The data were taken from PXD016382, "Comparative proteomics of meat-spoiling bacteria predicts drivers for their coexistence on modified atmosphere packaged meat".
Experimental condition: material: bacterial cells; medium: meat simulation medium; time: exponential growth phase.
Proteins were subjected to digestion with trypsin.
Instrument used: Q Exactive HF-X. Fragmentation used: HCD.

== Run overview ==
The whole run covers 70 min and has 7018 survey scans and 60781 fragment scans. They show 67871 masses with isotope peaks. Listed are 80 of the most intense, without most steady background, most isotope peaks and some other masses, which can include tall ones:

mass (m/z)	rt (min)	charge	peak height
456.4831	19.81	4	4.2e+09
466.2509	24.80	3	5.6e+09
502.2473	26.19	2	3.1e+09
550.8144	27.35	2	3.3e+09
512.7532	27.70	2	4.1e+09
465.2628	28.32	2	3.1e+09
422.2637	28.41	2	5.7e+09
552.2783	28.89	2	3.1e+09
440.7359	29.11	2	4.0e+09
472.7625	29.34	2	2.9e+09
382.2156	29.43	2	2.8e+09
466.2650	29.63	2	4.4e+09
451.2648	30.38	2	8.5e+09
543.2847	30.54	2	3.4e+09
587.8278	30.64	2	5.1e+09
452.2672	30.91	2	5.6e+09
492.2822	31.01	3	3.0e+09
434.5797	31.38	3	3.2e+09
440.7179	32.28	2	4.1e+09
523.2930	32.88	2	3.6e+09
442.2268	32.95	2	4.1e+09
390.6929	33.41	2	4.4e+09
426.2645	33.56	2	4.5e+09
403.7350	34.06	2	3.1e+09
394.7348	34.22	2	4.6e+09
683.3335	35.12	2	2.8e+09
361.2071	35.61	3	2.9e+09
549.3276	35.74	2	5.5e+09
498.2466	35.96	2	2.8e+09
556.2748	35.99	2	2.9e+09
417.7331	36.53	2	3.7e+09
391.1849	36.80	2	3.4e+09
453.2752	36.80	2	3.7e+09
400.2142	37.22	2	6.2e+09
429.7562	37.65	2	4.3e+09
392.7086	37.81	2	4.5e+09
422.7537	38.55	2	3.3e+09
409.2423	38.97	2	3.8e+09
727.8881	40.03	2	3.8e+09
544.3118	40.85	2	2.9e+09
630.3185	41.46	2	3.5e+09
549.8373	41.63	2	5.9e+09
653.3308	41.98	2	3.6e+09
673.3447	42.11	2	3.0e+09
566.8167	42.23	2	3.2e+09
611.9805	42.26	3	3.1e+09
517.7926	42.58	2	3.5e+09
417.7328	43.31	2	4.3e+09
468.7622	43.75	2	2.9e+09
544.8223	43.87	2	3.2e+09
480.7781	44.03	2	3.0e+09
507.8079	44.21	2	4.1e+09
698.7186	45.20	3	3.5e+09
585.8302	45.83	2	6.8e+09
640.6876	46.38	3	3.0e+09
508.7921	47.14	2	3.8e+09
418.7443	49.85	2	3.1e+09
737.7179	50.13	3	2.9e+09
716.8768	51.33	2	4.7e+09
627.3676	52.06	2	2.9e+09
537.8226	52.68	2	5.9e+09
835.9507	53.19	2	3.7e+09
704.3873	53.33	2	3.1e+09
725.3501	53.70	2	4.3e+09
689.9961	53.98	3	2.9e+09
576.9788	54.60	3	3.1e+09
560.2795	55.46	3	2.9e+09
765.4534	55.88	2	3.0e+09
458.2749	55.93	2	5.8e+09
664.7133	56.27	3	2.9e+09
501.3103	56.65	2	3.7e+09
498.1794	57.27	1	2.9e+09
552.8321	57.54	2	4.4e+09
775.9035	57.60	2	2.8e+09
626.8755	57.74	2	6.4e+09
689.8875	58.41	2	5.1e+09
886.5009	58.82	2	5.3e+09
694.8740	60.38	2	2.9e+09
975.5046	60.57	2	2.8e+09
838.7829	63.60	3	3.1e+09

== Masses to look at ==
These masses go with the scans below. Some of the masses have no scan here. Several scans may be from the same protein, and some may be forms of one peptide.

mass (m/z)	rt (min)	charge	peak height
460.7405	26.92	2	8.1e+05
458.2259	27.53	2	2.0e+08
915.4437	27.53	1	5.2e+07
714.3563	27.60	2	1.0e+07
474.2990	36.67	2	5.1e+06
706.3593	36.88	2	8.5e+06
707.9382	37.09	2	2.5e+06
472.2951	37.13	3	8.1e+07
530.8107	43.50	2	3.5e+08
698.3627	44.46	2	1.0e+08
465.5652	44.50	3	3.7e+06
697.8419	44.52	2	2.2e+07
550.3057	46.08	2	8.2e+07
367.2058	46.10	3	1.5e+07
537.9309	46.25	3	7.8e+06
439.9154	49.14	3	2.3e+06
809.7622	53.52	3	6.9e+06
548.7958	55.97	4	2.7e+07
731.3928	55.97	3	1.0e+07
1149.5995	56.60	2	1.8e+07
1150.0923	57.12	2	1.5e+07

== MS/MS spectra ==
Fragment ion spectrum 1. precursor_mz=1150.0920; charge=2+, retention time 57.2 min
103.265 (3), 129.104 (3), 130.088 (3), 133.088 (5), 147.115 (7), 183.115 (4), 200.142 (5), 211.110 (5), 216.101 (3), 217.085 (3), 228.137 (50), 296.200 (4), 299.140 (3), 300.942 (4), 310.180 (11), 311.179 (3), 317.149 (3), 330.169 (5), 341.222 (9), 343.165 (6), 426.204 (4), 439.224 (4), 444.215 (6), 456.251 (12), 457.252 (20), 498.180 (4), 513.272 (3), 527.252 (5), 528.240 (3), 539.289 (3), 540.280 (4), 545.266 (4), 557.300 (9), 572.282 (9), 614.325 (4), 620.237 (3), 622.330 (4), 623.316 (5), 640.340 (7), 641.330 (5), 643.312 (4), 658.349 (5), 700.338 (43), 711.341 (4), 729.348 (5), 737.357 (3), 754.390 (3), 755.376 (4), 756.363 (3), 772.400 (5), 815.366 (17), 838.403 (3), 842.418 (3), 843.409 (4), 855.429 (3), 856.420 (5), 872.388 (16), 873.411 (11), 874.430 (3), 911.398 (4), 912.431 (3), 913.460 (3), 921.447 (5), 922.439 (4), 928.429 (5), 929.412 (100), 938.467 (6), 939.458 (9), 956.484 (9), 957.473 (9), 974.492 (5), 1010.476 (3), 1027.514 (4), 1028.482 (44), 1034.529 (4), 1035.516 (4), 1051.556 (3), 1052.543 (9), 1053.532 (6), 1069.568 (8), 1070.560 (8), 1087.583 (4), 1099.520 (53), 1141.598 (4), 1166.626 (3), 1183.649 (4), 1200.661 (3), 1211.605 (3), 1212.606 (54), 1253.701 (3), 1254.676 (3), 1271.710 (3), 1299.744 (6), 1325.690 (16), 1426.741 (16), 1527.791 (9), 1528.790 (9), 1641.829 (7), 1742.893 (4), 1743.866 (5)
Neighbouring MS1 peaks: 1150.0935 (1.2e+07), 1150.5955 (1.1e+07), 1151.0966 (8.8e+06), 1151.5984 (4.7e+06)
Candidate: LNLDTTNTTILAVGGN[Deamidated]GADFYK (99%)
Peak assignments: 147.115 (y(1)), 310.180 (y(2)), 457.252 (y(3)), 572.282 (y(4)), 643.312 (y(5)), 700.338 (y(6)), 815.366 (y(7)), 872.388 (y(8)), 929.412 (y(9)), 1028.482 (y(10)), 1099.520 (y(11)), 1212.606 (y(12)), 1325.690 (y(13)), 1426.741 (y(14)), 1527.791 (y(15)), 1641.829 (y(16)), 1742.893 (y(17)), 228.137 (b(2)), 341.222 (b(3)), 456.251 (b(4)), 557.300 (b(5)), 658.349 (b(6)), 772.400 (b(7)), 974.492 (b(9)), 1087.583 (b(10)), 1200.661 (b(11)), 1271.710 (b(12)), 129.104 (y(1)-H2O), 130.088 (y(1)-NH3), 911.398 (y(9)-H2O), 1010.476 (y(10)-H2O), 913.460 (y(18)-H2O++), 1027.514 (y(20)-H2O++), 211.110 (b(2)-NH3), 439.224 (b(4)-NH3), 539.289 (b(5)-H2O), 640.340 (b(6)-H2O), 754.390 (b(7)-H2O), 855.429 (b(8)-H2O), 856.420 (b(8)-NH3), 956.484 (b(9)-H2O), 957.473 (b(9)-NH3), 1069.568 (b(10)-H2O), 1070.560 (b(10)-NH3), 1253.701 (b(12)-H2O), 1254.676 (b(12)-NH3), 200.142 (a(2)), 216.101 (int(TN)), 217.085 (int(DT)), 299.140 (int(TTN-H2O)), 317.149 (int(TTN)), 330.169 (int(LDT)), 343.165 (int(NLD)), 444.215 (int(NLDT)), 1528.790 (y(15) M+1)

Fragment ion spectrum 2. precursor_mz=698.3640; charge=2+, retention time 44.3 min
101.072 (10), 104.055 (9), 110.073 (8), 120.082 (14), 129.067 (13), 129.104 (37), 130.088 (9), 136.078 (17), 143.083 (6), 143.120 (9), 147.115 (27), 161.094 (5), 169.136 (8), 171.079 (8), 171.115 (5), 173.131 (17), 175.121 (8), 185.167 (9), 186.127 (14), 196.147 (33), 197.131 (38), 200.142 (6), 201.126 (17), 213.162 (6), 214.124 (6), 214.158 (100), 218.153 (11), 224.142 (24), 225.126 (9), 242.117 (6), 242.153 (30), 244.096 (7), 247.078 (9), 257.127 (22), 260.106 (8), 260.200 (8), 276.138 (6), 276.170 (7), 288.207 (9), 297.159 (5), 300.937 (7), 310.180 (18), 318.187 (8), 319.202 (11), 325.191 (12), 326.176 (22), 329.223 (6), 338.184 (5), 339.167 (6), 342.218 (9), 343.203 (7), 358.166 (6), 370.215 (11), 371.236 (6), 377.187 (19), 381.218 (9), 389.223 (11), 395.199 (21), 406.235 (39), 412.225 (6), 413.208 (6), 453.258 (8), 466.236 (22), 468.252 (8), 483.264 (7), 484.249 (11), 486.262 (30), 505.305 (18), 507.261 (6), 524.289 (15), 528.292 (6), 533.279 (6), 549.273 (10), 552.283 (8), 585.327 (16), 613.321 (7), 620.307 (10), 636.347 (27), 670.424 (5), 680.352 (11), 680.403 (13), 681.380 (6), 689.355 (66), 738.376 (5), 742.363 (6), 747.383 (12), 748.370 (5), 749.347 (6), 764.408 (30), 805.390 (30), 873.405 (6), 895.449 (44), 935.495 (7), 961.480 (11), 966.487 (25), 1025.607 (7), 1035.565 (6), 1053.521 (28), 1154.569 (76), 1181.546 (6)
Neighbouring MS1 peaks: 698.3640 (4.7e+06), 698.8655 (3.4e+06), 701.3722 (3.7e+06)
Candidate: QITSAMQMVSTAK (99%)
Peak assignments: 147.115 (y(1)), 218.153 (y(2)), 319.202 (y(3)), 406.235 (y(4)), 505.305 (y(5)), 636.347 (y(6)), 764.408 (y(7)), 895.449 (y(8)), 966.487 (y(9)), 1053.521 (y(10)), 1154.569 (y(11)), 242.153 (b(2)), 343.203 (b(3)), 129.104 (y(1)-H2O), 130.088 (y(1)-NH3), 200.142 (y(2)-H2O), 201.126 (y(2)-NH3), 747.383 (y(7)-NH3), 224.142 (b(2)-H2O), 225.126 (b(2)-NH3), 325.191 (b(3)-H2O), 326.176 (b(3)-NH3), 412.225 (b(4)-H2O), 413.208 (b(4)-NH3), 483.264 (b(5)-H2O), 484.249 (b(5)-NH3), 742.363 (b(7)-H2O), 873.405 (b(8)-H2O), 101.072 (a(1)), 214.158 (a(2)), 689.355 (precursor-H2O++), 104.055 (immonium M)

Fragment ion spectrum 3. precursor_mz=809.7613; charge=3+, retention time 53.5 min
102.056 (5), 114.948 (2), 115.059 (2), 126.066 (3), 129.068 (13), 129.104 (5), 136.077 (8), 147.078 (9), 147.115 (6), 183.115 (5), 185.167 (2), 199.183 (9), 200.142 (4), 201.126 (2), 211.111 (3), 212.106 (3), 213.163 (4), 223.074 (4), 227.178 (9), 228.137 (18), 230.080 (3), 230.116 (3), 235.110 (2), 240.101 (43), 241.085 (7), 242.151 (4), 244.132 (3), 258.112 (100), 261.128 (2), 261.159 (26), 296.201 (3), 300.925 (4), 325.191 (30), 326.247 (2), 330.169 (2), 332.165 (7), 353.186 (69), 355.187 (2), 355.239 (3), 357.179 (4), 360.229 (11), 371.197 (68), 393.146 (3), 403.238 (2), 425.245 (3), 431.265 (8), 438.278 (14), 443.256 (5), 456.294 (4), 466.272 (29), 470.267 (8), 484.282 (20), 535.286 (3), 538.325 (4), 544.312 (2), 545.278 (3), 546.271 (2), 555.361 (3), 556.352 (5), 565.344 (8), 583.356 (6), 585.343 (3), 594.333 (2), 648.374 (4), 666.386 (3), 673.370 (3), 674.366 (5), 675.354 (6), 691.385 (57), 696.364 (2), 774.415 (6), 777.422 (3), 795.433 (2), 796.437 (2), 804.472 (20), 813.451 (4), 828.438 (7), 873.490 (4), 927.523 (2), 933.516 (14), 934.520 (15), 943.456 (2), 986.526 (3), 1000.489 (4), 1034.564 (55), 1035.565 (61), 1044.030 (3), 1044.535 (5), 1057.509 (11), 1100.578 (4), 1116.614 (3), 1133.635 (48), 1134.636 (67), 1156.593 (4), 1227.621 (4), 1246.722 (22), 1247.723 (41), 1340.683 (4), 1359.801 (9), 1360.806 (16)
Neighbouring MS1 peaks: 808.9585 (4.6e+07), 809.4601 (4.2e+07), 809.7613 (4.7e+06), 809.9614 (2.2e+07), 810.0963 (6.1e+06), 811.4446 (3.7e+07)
Relative to scan 1, this peptide measures about 128.09 Da heavier. Shared peaks include that scan's b(2) and y(1). Moved by the same mass: scan 1's y(2) to 438.278 (y(3) here), y(3) to 585.343 (y(4) here), y(6) to 828.438 (y(7) here), y(7) to 943.456 (y(8) here), y(8) to 1000.489 (y(9) here).
Candidate: LNLDTTNTTILAVGGN[Deamidated]GADFYKK (90%)
Peak assignments: 147.115 (y(1)), 438.278 (y(3)), 585.343 (y(4)), 828.438 (y(7)), 943.456 (y(8)), 1000.489 (y(9)), 1057.509 (y(10)), 1156.593 (y(11)), 1227.621 (y(12)), 986.526 (y(19)++), 1044.030 (y(20)++), 1100.578 (y(21)++), 228.137 (b(2)), 129.104 (y(1)-H2O), 211.111 (b(2)-NH3), 200.142 (a(2)), 136.077 (immonium Y), 1044.535 (y(20)++ M+1)

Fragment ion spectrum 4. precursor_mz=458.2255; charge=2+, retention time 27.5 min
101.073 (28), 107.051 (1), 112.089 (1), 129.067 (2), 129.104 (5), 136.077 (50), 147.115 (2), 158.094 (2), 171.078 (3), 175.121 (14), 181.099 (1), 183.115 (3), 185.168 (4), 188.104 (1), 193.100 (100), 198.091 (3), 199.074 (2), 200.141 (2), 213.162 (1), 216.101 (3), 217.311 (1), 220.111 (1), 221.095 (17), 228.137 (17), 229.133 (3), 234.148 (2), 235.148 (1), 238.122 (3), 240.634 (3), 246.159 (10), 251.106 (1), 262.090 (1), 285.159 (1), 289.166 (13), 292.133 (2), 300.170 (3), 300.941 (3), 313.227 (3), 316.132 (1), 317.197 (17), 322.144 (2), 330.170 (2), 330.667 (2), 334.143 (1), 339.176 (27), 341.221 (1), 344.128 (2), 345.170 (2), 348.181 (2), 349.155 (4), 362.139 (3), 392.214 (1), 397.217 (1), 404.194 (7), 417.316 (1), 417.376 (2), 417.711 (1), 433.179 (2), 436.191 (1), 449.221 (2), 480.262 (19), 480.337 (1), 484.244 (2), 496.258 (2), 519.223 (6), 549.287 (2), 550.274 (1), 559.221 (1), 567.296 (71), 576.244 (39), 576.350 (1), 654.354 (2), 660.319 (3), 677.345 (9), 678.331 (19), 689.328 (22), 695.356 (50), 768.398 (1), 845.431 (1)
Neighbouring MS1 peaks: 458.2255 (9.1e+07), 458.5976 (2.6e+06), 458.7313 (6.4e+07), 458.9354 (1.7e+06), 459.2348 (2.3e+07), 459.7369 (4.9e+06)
Candidate: GYQSYAAR (99%)
Peak assignments: 175.121 (y(1)), 246.159 (y(2)), 317.197 (y(3)), 480.262 (y(4)), 240.634 (y(4)++), 567.296 (y(5)), 695.356 (y(6)), 348.181 (y(6)++), 221.095 (b(2)), 349.155 (b(3)), 436.191 (b(4)), 158.094 (y(1)-NH3), 229.133 (y(2)-NH3), 300.170 (y(3)-NH3), 549.287 (y(5)-H2O), 550.274 (y(5)-NH3), 677.345 (y(6)-H2O), 678.331 (y(6)-NH3), 339.176 (y(6)-H2O++), 193.100 (a(2)), 449.221 (precursor-H2O++), 188.104 (int(QS-CO)), 198.091 (int(QS-H2O)), 216.101 (int(QS)), 251.106 (int(SY)), 292.133 (int(YQ)), 322.144 (int(SYA)), 101.073 (immonium Q), 112.089 (immonium R-NH3), 136.077 (immonium Y)

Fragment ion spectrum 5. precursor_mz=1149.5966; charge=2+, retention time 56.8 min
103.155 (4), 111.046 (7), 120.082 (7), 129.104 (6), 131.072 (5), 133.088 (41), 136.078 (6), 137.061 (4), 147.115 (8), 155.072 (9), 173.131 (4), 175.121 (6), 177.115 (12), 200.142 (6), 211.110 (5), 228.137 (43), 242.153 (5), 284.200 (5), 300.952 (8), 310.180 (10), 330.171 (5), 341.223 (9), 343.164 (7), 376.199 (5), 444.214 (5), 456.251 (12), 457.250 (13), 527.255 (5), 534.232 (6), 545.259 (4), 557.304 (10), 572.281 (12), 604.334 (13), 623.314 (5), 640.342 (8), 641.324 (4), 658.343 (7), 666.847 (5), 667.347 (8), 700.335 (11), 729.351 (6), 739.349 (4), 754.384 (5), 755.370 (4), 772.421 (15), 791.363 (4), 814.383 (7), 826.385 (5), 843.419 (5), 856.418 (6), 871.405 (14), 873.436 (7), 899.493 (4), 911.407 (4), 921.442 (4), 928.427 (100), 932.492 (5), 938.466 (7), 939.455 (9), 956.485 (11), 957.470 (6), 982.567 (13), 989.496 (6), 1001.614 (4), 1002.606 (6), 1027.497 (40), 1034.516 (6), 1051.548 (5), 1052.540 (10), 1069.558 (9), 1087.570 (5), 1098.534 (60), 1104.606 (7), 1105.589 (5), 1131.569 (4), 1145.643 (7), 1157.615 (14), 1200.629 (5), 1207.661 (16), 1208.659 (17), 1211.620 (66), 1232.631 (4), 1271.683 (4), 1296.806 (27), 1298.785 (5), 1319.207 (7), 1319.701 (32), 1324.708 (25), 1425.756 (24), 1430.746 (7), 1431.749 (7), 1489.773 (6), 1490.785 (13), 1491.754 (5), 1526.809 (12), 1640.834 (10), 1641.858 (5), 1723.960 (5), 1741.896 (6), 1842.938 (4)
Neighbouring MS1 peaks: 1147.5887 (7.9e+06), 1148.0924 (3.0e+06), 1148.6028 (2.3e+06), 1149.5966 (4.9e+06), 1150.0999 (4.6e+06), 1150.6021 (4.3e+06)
Against scan 1, this peptide measures about 0.99 Da lighter. Recurring here: scan 1's b(5), b(6), b(10), y(1), y(2), y(3), y(4) and y(6). Moved by the same mass: scan 1's y(7) to 814.383, y(8) to 871.405, y(9) to 928.427, y(10) to 1027.497, y(11) to 1098.534.
Candidate: LNLDTTNTTILAVGGNGADFYK (99%)
Peak assignments: 147.115 (y(1)), 310.180 (y(2)), 457.250 (y(3)), 572.281 (y(4)), 700.335 (y(6)), 814.383 (y(7)), 871.405 (y(8)), 928.427 (y(9)), 1027.497 (y(10)), 1098.534 (y(11)), 1211.620 (y(12)), 1324.708 (y(13)), 1425.756 (y(14)), 1526.809 (y(15)), 1640.834 (y(16)), 1741.896 (y(17)), 1842.938 (y(18)), 228.137 (b(2)), 341.223 (b(3)), 456.251 (b(4)), 557.304 (b(5)), 658.343 (b(6)), 873.436 (b(8)), 1087.570 (b(10)), 129.104 (y(1)-H2O), 911.407 (y(9)-NH3), 211.110 (b(2)-NH3), 640.342 (b(6)-H2O), 641.324 (b(6)-NH3), 754.384 (b(7)-H2O), 755.370 (b(7)-NH3), 856.418 (b(8)-NH3), 956.485 (b(9)-H2O), 957.470 (b(9)-NH3), 1069.558 (b(10)-H2O), 200.142 (a(2)), 284.200 (int(LAV)), 330.171 (int(LDT)), 343.164 (int(NLD)), 444.214 (int(NLDT)), 120.082 (immonium F), 136.078 (immonium Y)

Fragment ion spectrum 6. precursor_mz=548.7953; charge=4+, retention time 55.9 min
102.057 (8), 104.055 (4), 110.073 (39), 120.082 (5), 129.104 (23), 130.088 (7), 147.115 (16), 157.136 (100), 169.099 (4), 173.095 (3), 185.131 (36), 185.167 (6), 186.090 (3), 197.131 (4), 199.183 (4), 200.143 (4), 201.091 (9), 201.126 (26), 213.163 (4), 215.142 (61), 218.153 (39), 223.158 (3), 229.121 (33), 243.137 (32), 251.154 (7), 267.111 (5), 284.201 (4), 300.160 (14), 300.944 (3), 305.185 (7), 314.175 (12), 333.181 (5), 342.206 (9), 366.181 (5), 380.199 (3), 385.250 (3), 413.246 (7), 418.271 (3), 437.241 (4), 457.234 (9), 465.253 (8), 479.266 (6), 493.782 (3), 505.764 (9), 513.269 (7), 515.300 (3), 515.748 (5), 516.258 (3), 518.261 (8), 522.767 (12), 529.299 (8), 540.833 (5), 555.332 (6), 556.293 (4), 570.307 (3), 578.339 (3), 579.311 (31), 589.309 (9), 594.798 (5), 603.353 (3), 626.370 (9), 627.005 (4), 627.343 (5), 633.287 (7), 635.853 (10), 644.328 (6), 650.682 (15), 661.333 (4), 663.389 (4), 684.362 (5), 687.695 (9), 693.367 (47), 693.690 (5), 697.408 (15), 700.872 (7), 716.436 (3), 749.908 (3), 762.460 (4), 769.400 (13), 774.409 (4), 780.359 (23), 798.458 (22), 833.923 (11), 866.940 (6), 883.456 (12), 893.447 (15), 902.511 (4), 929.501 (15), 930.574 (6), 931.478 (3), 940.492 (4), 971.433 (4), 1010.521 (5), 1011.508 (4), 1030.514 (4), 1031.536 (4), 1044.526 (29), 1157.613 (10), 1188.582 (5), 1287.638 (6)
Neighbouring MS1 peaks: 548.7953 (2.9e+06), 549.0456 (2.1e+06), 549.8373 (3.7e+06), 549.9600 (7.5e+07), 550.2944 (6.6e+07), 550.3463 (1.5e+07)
Candidate: LEAIVEHLVSAHLFDNADAK (99%)
Peak assignments: 147.115 (y(1)), 218.153 (y(2)), 333.181 (y(3)), 518.261 (y(5)), 633.287 (y(6)), 780.359 (y(7)), 893.447 (y(8)), 1030.514 (y(9)), 1188.582 (y(11)), 594.798 (y(11)++), 1287.638 (y(12)), 644.328 (y(12)++), 700.872 (y(13)++), 769.400 (y(14)++), 513.269 (y(14)+++), 833.923 (y(15)++), 883.456 (y(16)++), 589.309 (y(16)+++), 627.005 (y(17)+++), 650.682 (y(18)+++), 693.690 (y(19)+++), 243.137 (b(2)), 314.175 (b(3)), 129.104 (y(1)-H2O), 130.088 (y(1)-NH3), 200.143 (y(2)-H2O), 201.126 (y(2)-NH3), 931.478 (y(17)-NH3++), 1031.536 (y(19)-NH3++), 215.142 (a(2)), 284.201 (int(AIV)), 342.206 (int(IVE)), 366.181 (int(VEH)), 380.199 (int(EHL)), 413.246 (int(EAIV)), 479.266 (int(IVEH)), 102.057 (immonium E), 110.073 (immonium H), 120.082 (immonium F), 627.343 (y(17)+++ M+1)

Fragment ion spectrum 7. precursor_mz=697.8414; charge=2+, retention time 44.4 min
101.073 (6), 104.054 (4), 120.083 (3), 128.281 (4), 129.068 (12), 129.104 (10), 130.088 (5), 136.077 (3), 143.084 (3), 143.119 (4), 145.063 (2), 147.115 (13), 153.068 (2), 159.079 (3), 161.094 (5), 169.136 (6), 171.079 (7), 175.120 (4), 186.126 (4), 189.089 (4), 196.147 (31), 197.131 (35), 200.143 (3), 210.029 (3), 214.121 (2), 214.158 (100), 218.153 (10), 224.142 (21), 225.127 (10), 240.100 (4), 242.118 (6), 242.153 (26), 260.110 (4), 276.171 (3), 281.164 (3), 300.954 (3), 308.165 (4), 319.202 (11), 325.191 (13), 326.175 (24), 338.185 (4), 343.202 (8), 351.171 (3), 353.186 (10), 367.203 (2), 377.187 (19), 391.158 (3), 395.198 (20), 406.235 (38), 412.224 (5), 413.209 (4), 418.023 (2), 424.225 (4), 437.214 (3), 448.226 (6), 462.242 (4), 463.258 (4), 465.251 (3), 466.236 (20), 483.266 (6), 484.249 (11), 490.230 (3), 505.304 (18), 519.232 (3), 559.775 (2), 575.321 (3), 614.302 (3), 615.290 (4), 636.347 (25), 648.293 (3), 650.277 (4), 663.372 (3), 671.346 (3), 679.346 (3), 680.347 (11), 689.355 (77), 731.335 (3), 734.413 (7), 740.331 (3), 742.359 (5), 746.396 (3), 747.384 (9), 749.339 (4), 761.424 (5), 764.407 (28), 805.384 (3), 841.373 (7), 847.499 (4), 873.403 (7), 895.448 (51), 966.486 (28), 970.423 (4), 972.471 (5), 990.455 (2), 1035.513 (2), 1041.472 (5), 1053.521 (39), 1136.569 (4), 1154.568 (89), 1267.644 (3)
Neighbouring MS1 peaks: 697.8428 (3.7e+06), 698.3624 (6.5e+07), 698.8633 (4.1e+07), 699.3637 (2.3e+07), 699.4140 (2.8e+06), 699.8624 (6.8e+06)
Compared with scan 2, the neutral mass is about 1.05 Da lighter. Shared peaks include scan 2's y(1), y(2), y(3), y(4), y(5), y(6) and y(7).
Candidate: [Gln->pyro-Glu]-QITSAM[Oxidation]QMVSTAK (90%)
Peak assignments: 147.115 (y(1)), 218.153 (y(2)), 319.202 (y(3)), 406.235 (y(4)), 505.304 (y(5)), 636.347 (y(6)), 764.407 (y(7)), 225.127 (b(2)), 326.175 (b(3)), 413.209 (b(4)), 484.249 (b(5)), 129.104 (y(1)-H2O), 130.088 (y(1)-NH3), 200.143 (y(2)-H2O), 746.396 (y(7)-H2O), 747.384 (y(7)-NH3), 308.165 (b(3)-H2O), 395.198 (b(4)-H2O), 466.236 (b(5)-H2O), 197.131 (a(2)), 101.073 (immonium Q), 104.054 (immonium M)

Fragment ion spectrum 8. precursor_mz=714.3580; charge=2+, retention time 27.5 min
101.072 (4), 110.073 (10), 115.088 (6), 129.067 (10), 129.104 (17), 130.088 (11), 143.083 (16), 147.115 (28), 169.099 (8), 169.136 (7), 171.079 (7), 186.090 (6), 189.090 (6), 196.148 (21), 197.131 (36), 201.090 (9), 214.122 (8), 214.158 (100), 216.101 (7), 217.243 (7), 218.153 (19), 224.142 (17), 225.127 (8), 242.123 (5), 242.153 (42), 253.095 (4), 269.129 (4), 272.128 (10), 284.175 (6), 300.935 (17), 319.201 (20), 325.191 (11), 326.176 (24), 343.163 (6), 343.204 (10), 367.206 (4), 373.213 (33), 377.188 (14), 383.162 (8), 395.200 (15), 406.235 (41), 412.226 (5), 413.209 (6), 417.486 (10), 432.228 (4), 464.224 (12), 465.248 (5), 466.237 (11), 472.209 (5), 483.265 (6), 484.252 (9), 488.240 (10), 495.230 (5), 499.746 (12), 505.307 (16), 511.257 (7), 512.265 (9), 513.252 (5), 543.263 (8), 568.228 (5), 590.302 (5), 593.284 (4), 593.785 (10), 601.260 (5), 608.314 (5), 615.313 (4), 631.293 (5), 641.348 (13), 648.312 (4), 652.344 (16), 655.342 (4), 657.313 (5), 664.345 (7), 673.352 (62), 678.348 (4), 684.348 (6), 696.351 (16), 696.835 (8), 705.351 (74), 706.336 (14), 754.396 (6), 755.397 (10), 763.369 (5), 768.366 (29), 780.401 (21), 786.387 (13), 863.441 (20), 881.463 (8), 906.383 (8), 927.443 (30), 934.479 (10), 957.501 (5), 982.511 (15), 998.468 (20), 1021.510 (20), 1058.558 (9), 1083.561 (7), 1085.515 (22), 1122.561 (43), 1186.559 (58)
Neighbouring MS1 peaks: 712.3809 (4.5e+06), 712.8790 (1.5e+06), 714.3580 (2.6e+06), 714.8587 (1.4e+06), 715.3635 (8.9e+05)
Against scan 2, the neutral mass is about 31.99 Da heavier. Shared peaks include that scan's b(2), b(3), y(1), y(2), y(3), y(4) and y(5). Moved by the same mass: that scan's y(8) to 927.443, y(9) to 998.468, y(10) to 1085.515, y(11) to 1186.559.
Candidate: QITSAM[Oxidation]QM[Oxidation]VSTAK (99%)
Peak assignments: 147.115 (y(1)), 218.153 (y(2)), 319.201 (y(3)), 406.235 (y(4)), 505.307 (y(5)), 652.344 (y(6)), 780.401 (y(7)), 927.443 (y(8)), 464.224 (y(8)++), 998.468 (y(9)), 499.746 (y(9)++), 1085.515 (y(10)), 543.263 (y(10)++), 1186.559 (y(11)), 593.785 (y(11)++), 242.153 (b(2)), 343.204 (b(3)), 648.312 (b(6)), 129.104 (y(1)-H2O), 130.088 (y(1)-NH3), 763.369 (y(7)-NH3), 863.441 (y(8)-CH4SO), 432.228 (y(8)-CH4SO++), 934.479 (y(9)-CH4SO), 1021.510 (y(10)-CH4SO), 511.257 (y(10)-CH4SO++), 1122.561 (y(11)-CH4SO), 224.142 (b(2)-H2O), 225.127 (b(2)-NH3), 325.191 (b(3)-H2O), 326.176 (b(3)-NH3), 412.226 (b(4)-H2O), 413.209 (b(4)-NH3), 483.265 (b(5)-H2O), 484.252 (b(5)-NH3), 631.293 (b(6)-NH3), 906.383 (b(8)-NH3), 101.072 (a(1)), 214.158 (a(2)), 705.351 (precursor-H2O++), 171.079 (int(TS-H2O)), 189.090 (int(TS)), 373.213 (int(ITSA))

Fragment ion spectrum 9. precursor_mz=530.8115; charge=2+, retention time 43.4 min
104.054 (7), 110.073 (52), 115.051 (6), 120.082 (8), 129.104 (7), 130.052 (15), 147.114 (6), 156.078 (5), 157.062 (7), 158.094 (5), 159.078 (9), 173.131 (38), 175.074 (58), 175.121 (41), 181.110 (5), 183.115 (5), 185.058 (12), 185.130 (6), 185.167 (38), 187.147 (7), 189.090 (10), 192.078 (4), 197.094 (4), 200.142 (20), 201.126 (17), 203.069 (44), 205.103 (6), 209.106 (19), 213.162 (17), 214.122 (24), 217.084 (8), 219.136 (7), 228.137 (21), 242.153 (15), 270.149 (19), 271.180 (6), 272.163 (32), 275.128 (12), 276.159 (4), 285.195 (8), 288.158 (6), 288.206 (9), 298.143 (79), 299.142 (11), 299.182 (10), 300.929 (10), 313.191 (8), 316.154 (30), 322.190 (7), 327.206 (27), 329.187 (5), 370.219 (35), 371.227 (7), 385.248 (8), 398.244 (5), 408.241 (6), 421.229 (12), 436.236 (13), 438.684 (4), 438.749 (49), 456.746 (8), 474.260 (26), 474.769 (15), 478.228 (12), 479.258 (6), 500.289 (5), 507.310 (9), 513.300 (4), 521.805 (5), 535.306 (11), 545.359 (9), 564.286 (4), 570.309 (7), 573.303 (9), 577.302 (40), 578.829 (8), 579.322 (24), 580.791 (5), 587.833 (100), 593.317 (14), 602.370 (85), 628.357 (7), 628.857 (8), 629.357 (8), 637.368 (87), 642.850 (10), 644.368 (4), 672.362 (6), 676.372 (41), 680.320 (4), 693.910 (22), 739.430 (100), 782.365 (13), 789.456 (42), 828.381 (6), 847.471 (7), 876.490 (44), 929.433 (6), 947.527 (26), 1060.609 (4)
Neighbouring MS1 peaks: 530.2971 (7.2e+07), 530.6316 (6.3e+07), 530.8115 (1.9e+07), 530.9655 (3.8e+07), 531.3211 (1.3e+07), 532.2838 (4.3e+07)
Candidate: TGILVVTSDR (90%)
Peak assignments: 175.121 (y(1)), 478.228 (y(4)), 577.302 (y(5)), 676.372 (y(6)), 789.456 (y(7)), 159.078 (b(2)), 272.163 (b(3)), 385.248 (b(4)), 158.094 (y(1)-NH3), 521.805 (precursor-H2O++)
Another precursor seems to contribute: DSLVNLAHHGASVIR (3+), giving 203.069 (b(2)), 288.206 (y(2)), 316.154 (b(3)), 602.370 (y(6)), 739.430 (y(7)), 876.490 (y(8)), 947.527 (y(9)), 1060.609 (y(10))

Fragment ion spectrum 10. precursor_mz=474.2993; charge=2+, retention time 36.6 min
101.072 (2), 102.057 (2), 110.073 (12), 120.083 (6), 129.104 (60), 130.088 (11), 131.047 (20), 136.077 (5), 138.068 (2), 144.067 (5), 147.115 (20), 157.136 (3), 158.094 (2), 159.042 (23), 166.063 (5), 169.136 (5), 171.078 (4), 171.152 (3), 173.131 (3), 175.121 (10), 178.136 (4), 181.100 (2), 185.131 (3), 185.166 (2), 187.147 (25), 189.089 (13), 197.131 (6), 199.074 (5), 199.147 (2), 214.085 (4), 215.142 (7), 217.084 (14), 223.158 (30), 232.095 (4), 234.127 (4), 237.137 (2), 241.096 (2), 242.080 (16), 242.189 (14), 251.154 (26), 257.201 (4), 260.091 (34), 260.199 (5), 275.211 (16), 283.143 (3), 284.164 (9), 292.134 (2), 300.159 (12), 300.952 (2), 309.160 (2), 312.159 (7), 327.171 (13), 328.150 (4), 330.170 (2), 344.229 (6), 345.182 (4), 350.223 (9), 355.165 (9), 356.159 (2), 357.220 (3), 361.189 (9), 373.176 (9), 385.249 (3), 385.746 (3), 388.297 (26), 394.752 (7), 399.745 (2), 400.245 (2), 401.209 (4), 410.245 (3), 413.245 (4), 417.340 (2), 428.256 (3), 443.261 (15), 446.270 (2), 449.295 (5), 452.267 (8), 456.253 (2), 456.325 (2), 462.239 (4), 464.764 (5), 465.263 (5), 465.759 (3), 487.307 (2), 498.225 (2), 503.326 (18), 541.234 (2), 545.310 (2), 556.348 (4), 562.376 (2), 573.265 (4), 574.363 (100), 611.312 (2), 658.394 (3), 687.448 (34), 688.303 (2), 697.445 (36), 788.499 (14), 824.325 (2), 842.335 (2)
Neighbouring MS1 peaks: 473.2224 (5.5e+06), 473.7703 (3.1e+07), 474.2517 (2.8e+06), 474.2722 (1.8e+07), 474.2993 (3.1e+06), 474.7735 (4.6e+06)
Candidate: HIPLIAQR (35%)
Peak assignments: 175.121 (y(1)), 487.307 (y(4)), 697.445 (y(6)), 251.154 (b(2)), 158.094 (y(1)-NH3), 223.158 (a(2)), 101.072 (immonium Q), 110.073 (immonium H)

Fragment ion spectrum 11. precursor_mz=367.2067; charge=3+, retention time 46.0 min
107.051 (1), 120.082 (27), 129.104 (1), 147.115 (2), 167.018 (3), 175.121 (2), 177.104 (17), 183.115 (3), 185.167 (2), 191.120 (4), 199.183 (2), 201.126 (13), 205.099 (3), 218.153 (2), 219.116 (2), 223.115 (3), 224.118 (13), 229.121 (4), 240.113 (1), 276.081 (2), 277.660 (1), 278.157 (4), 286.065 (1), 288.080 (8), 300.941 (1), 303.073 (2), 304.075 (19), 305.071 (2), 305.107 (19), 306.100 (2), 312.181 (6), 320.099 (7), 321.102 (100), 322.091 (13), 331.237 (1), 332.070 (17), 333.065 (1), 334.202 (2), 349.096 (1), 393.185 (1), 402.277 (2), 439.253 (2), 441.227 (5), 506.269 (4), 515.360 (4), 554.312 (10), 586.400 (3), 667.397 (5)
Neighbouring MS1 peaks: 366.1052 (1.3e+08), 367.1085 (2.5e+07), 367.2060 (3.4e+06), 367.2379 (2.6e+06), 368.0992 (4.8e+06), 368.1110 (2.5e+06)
Candidate: GFEVILEHR (99%)
Peak assignments: 175.121 (y(1)), 312.181 (y(2)), 441.227 (y(3)), 554.312 (y(4)), 277.660 (y(4)++), 667.397 (y(5)), 334.202 (y(5)++), 205.099 (b(2)), 439.253 (y(7)-H2O++), 177.104 (a(2)), 120.082 (immonium F)
Another precursor seems to contribute: FAIALAK (2+), giving 147.115 (y(1)), 218.153 (y(2)), 219.116 (b(2)), 331.237 (y(3)), 402.277 (y(4)), 515.360 (y(5)), 586.400 (y(6))

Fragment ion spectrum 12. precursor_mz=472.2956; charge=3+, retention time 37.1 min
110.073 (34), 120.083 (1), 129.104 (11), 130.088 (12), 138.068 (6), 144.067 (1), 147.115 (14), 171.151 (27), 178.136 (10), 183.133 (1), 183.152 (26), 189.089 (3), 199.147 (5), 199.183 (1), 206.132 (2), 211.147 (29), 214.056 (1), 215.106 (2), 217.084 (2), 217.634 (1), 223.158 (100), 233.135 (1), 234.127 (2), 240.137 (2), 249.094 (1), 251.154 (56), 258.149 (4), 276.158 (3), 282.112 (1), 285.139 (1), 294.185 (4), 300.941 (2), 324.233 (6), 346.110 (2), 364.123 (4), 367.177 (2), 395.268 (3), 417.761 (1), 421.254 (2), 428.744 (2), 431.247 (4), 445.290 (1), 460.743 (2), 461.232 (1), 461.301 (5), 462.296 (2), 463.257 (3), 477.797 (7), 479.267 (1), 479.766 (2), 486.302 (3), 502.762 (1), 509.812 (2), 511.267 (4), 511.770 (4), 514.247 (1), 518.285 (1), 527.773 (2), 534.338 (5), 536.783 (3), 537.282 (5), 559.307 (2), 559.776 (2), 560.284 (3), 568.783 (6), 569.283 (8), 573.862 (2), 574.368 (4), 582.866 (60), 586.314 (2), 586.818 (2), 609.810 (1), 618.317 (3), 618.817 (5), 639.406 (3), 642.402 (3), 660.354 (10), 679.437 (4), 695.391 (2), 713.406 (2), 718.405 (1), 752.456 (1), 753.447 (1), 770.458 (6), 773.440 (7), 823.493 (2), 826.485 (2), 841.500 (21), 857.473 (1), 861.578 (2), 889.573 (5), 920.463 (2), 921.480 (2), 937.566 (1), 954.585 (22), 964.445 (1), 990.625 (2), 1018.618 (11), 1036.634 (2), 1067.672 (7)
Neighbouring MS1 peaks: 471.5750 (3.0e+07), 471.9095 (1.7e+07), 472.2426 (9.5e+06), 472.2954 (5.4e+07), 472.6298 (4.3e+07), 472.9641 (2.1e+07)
Candidate: HIPLIAQRPIEK (99%)
Peak assignments: 147.115 (y(1)), 276.158 (y(2)), 486.302 (y(4)), 642.402 (y(5)), 770.458 (y(6)), 841.500 (y(7)), 421.254 (y(7)++), 954.585 (y(8)), 477.797 (y(8)++), 1067.672 (y(9)), 534.338 (y(9)++), 582.866 (y(10)++), 639.406 (y(11)++), 251.154 (b(2)), 129.104 (y(1)-H2O), 130.088 (y(1)-NH3), 258.149 (y(2)-H2O), 752.456 (y(6)-H2O), 823.493 (y(7)-H2O), 937.566 (y(8)-NH3), 573.862 (y(10)-H2O++), 223.158 (a(2)), 183.152 (int(IP-CO)), 211.147 (int(IP)), 324.233 (int(IPL)), 395.268 (int(PLIA)), 679.437 (int(PLIAQR)), 110.073 (immonium H)

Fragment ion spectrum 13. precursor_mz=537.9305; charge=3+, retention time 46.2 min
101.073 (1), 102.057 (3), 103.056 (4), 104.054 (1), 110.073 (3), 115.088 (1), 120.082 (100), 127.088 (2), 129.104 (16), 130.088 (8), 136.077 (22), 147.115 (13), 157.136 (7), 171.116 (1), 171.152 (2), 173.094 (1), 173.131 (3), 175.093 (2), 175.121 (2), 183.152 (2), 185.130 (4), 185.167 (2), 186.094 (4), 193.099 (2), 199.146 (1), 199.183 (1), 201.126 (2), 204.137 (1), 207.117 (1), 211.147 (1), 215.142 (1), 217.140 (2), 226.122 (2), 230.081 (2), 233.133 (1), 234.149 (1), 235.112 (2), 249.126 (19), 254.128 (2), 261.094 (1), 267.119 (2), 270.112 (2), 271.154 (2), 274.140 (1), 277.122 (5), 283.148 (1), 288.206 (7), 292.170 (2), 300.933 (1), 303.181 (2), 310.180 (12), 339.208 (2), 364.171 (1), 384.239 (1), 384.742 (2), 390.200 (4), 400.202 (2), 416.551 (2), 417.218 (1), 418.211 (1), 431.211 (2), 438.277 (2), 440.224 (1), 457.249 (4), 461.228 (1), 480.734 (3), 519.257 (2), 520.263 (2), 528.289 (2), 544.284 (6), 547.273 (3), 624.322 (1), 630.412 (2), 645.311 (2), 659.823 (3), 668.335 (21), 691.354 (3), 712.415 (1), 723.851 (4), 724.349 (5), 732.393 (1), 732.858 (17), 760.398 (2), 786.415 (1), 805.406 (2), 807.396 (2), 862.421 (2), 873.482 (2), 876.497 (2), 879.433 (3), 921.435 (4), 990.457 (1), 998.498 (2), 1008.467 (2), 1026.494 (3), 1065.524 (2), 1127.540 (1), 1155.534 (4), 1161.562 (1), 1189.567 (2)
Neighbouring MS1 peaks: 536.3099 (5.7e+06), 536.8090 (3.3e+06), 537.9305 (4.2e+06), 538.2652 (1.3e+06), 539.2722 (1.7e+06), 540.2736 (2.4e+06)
Candidate: FENRPYNFSFYK (99%)
Peak assignments: 147.115 (y(1)), 310.180 (y(2)), 457.249 (y(3)), 544.284 (y(4)), 691.354 (y(5)), 805.406 (y(6)), 1065.524 (y(8)), 668.335 (y(10)++), 732.858 (y(11)++), 277.122 (b(2)), 547.273 (b(4)), 274.140 (b(4)++), 807.396 (b(6)), 921.435 (b(7)), 1155.534 (b(9)), 129.104 (y(1)-H2O), 130.088 (y(1)-NH3), 292.170 (y(2)-H2O), 440.224 (y(3)-NH3), 659.823 (y(10)-NH3++), 723.851 (y(11)-H2O++), 724.349 (y(11)-NH3++), 249.126 (a(2)), 1127.540 (a(9)), 207.117 (int(FS-CO)), 235.112 (int(FS)), 271.154 (int(NR)), 400.202 (int(ENR)), 102.057 (immonium E), 120.082 (immonium F), 136.077 (immonium Y)

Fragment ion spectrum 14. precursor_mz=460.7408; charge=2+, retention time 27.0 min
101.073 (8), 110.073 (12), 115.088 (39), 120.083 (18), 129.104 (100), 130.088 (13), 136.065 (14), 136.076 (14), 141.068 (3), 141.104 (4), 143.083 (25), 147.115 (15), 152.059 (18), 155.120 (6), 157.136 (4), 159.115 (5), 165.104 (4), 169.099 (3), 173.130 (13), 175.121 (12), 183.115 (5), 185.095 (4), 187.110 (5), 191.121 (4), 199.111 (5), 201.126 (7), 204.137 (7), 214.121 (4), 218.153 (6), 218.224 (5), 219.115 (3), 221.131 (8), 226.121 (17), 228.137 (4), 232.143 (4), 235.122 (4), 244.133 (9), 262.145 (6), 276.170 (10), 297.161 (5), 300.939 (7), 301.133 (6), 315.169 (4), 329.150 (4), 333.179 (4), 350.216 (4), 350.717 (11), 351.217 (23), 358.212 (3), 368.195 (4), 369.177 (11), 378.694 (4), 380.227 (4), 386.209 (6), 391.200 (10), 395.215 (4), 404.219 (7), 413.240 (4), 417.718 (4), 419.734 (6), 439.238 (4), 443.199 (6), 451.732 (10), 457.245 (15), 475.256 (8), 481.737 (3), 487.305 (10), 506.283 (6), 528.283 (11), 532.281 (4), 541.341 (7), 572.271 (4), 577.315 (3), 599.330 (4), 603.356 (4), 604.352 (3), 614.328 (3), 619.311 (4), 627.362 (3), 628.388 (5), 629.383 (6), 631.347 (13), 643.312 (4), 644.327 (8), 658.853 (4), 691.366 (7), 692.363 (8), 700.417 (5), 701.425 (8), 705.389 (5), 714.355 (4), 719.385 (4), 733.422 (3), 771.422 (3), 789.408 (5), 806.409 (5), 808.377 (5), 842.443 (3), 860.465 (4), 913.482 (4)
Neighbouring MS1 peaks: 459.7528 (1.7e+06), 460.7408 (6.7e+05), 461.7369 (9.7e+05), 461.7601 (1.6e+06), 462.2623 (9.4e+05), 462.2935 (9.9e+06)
Candidate: QTNALM[Oxidation]AR (90%)
Peak assignments: 175.121 (y(1)), 506.283 (y(4)), 577.315 (y(5)), 691.366 (y(6)), 528.283 (b(5)), 627.362 (y(6)-CH4SO), 101.073 (a(1)), 451.732 (precursor-H2O++)

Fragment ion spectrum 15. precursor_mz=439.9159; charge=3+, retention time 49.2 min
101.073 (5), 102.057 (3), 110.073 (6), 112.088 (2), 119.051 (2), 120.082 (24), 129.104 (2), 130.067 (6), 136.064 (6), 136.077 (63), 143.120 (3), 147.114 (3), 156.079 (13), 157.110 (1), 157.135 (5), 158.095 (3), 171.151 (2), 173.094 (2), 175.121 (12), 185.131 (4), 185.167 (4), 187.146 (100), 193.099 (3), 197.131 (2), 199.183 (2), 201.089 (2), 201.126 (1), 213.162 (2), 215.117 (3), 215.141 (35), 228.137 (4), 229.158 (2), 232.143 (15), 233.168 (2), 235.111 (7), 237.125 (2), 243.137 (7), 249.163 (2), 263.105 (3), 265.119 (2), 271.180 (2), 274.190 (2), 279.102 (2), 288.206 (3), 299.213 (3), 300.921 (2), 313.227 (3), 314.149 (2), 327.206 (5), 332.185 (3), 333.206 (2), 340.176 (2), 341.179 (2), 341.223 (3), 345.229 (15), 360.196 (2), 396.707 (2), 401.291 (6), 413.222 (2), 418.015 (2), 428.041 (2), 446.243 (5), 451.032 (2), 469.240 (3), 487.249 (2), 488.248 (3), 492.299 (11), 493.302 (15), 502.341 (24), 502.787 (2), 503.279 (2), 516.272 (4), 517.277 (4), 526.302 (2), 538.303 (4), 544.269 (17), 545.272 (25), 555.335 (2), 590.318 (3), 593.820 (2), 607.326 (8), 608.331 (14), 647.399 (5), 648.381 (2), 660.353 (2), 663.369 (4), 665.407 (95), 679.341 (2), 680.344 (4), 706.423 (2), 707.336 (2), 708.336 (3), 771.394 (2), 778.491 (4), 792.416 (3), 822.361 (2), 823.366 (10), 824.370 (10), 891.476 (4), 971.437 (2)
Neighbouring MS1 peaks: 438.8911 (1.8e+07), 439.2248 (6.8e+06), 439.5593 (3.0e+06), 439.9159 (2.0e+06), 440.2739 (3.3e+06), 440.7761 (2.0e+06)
Against scan 6, the neutral mass is about 874.43 Da lighter. Recurring here: scan 6's b(2). Moved by the same mass, divided by the ion's charge: that scan's y(11) to 314.149 (y(3) here), y(12) to 413.222 (y(4) here), y(14)++ to 332.185 (y(6)++ here), y(15)++ to 396.707 (y(7)++ here), y(16)++ to 446.243 (y(8)++ here).
Candidate: LEAIVEHLVSAH (90%)
Peak assignments: 156.079 (y(1)), 314.149 (y(3)), 413.222 (y(4)), 526.302 (y(5)), 663.369 (y(6)), 332.185 (y(6)++), 792.416 (y(7)), 396.707 (y(7)++), 891.476 (y(8)), 446.243 (y(8)++), 538.303 (y(10)++), 243.137 (b(2)), 593.820 (y(11)-H2O++), 215.141 (a(2)), 102.057 (immonium E), 110.073 (immonium H)

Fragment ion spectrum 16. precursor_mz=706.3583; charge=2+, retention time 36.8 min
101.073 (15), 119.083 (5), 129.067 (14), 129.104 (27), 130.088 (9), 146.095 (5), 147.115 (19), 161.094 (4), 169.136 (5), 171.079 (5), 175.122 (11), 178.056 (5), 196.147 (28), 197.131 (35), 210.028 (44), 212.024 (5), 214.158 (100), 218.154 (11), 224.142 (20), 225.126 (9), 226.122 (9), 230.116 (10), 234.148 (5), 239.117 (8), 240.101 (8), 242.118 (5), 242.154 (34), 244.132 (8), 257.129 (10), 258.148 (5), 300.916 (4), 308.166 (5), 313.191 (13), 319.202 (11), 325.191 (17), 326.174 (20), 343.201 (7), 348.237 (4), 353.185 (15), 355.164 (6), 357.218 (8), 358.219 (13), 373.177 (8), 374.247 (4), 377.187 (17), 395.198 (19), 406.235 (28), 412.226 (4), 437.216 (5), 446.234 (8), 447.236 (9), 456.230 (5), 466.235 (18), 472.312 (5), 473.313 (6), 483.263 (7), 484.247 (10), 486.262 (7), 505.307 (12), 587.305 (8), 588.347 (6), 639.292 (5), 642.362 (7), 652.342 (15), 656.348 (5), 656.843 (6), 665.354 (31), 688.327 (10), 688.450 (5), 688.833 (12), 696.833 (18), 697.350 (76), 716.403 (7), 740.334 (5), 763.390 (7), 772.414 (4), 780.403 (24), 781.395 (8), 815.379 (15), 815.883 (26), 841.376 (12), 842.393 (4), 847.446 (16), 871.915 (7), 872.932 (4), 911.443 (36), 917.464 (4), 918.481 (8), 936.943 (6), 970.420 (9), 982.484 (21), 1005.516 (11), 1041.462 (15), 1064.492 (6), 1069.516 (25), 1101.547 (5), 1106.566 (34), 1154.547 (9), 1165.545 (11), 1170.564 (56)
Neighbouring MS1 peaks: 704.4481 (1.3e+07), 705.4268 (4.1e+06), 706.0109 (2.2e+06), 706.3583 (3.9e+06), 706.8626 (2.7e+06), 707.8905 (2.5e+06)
Compared with scan 8, the neutral mass is about 16.00 Da lighter. The peaks in common include scan 8's b(3), y(1), y(2), y(3), y(4), y(5), y(6) and y(7). Shifted by that mass, divided by the ion's charge: scan 8's y(8) to 911.443, y(8)++ to 456.230, y(9) to 982.484, y(10) to 1069.516, y(11) to 1170.564.
Candidate: QITSAMQM[Oxidation]VSTAK (99%)
Peak assignments: 147.115 (y(1)), 218.154 (y(2)), 319.202 (y(3)), 406.235 (y(4)), 505.307 (y(5)), 652.342 (y(6)), 780.403 (y(7)), 911.443 (y(8)), 456.230 (y(8)++), 982.484 (y(9)), 1069.516 (y(10)), 1170.564 (y(11)), 242.154 (b(2)), 343.201 (b(3)), 129.104 (y(1)-H2O), 130.088 (y(1)-NH3), 588.347 (y(6)-CH4SO), 716.403 (y(7)-CH4SO), 847.446 (y(8)-CH4SO), 918.481 (y(9)-CH4SO), 1005.516 (y(10)-CH4SO), 1106.566 (y(11)-CH4SO), 224.142 (b(2)-H2O), 225.126 (b(2)-NH3), 325.191 (b(3)-H2O), 326.174 (b(3)-NH3), 412.226 (b(4)-H2O), 483.263 (b(5)-H2O), 484.247 (b(5)-NH3), 101.073 (a(1)), 214.158 (a(2)), 697.350 (precursor-H2O++)
Another precursor seems to contribute: QQIAETTSDFDR (2+), giving 175.122 (y(1)), 257.129 (b(2)), 740.334 (y(6)), 841.376 (y(7)), 970.420 (y(8)), 1041.462 (y(9)), 1154.547 (y(10))

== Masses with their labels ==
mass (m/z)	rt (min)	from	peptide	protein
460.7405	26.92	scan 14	QTNALM[Oxidation]AR	atpG
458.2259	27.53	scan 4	GYQSYAAR	atpG
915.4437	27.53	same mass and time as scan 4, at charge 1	GYQSYAAR	atpG
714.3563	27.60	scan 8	QITSAM[Oxidation]QM[Oxidation]VSTAK	atpG
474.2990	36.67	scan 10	HIPLIAQR (only a guess)	atpG, if the peptide is right
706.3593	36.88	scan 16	QITSAMQM[Oxidation]VSTAK	atpG
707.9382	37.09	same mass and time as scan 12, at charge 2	HIPLIAQRPIEK	atpG
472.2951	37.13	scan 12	HIPLIAQRPIEK	atpG
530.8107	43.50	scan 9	TGILVVTSDR	atpG
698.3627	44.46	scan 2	QITSAMQMVSTAK	atpG
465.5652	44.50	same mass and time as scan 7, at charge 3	[Gln->pyro-Glu]-QITSAM[Oxidation]QMVSTAK	atpG
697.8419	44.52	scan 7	[Gln->pyro-Glu]-QITSAM[Oxidation]QMVSTAK	atpG
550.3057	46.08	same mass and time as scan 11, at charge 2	GFEVILEHR	atpG
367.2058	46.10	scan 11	GFEVILEHR	atpG
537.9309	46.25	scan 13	FENRPYNFSFYK	Hydrolase (A0AB35FYV6)
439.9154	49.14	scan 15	LEAIVEHLVSAH	atpG
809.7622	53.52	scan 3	LNLDTTNTTILAVGGN[Deamidated]GADFYKK	atpG
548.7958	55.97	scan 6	LEAIVEHLVSAHLFDNADAK	atpG
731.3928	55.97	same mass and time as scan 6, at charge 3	LEAIVEHLVSAHLFDNADAK	atpG
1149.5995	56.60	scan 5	LNLDTTNTTILAVGGNGADFYK	atpG
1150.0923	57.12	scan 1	LNLDTTNTTILAVGGN[Deamidated]GADFYK	atpG

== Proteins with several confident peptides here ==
- Scans 1, 2, 3, 4, 5, 6, 7, 8, 9, 11, 12, 14, 15 and 16: 10 peptides of ATP synthase gamma chain (atpG, A0AB35FXB7). These scans cover residues 19-31, 41-90, 103-133 and 135-143 of its 302 residues. Scan 10 may belong here too.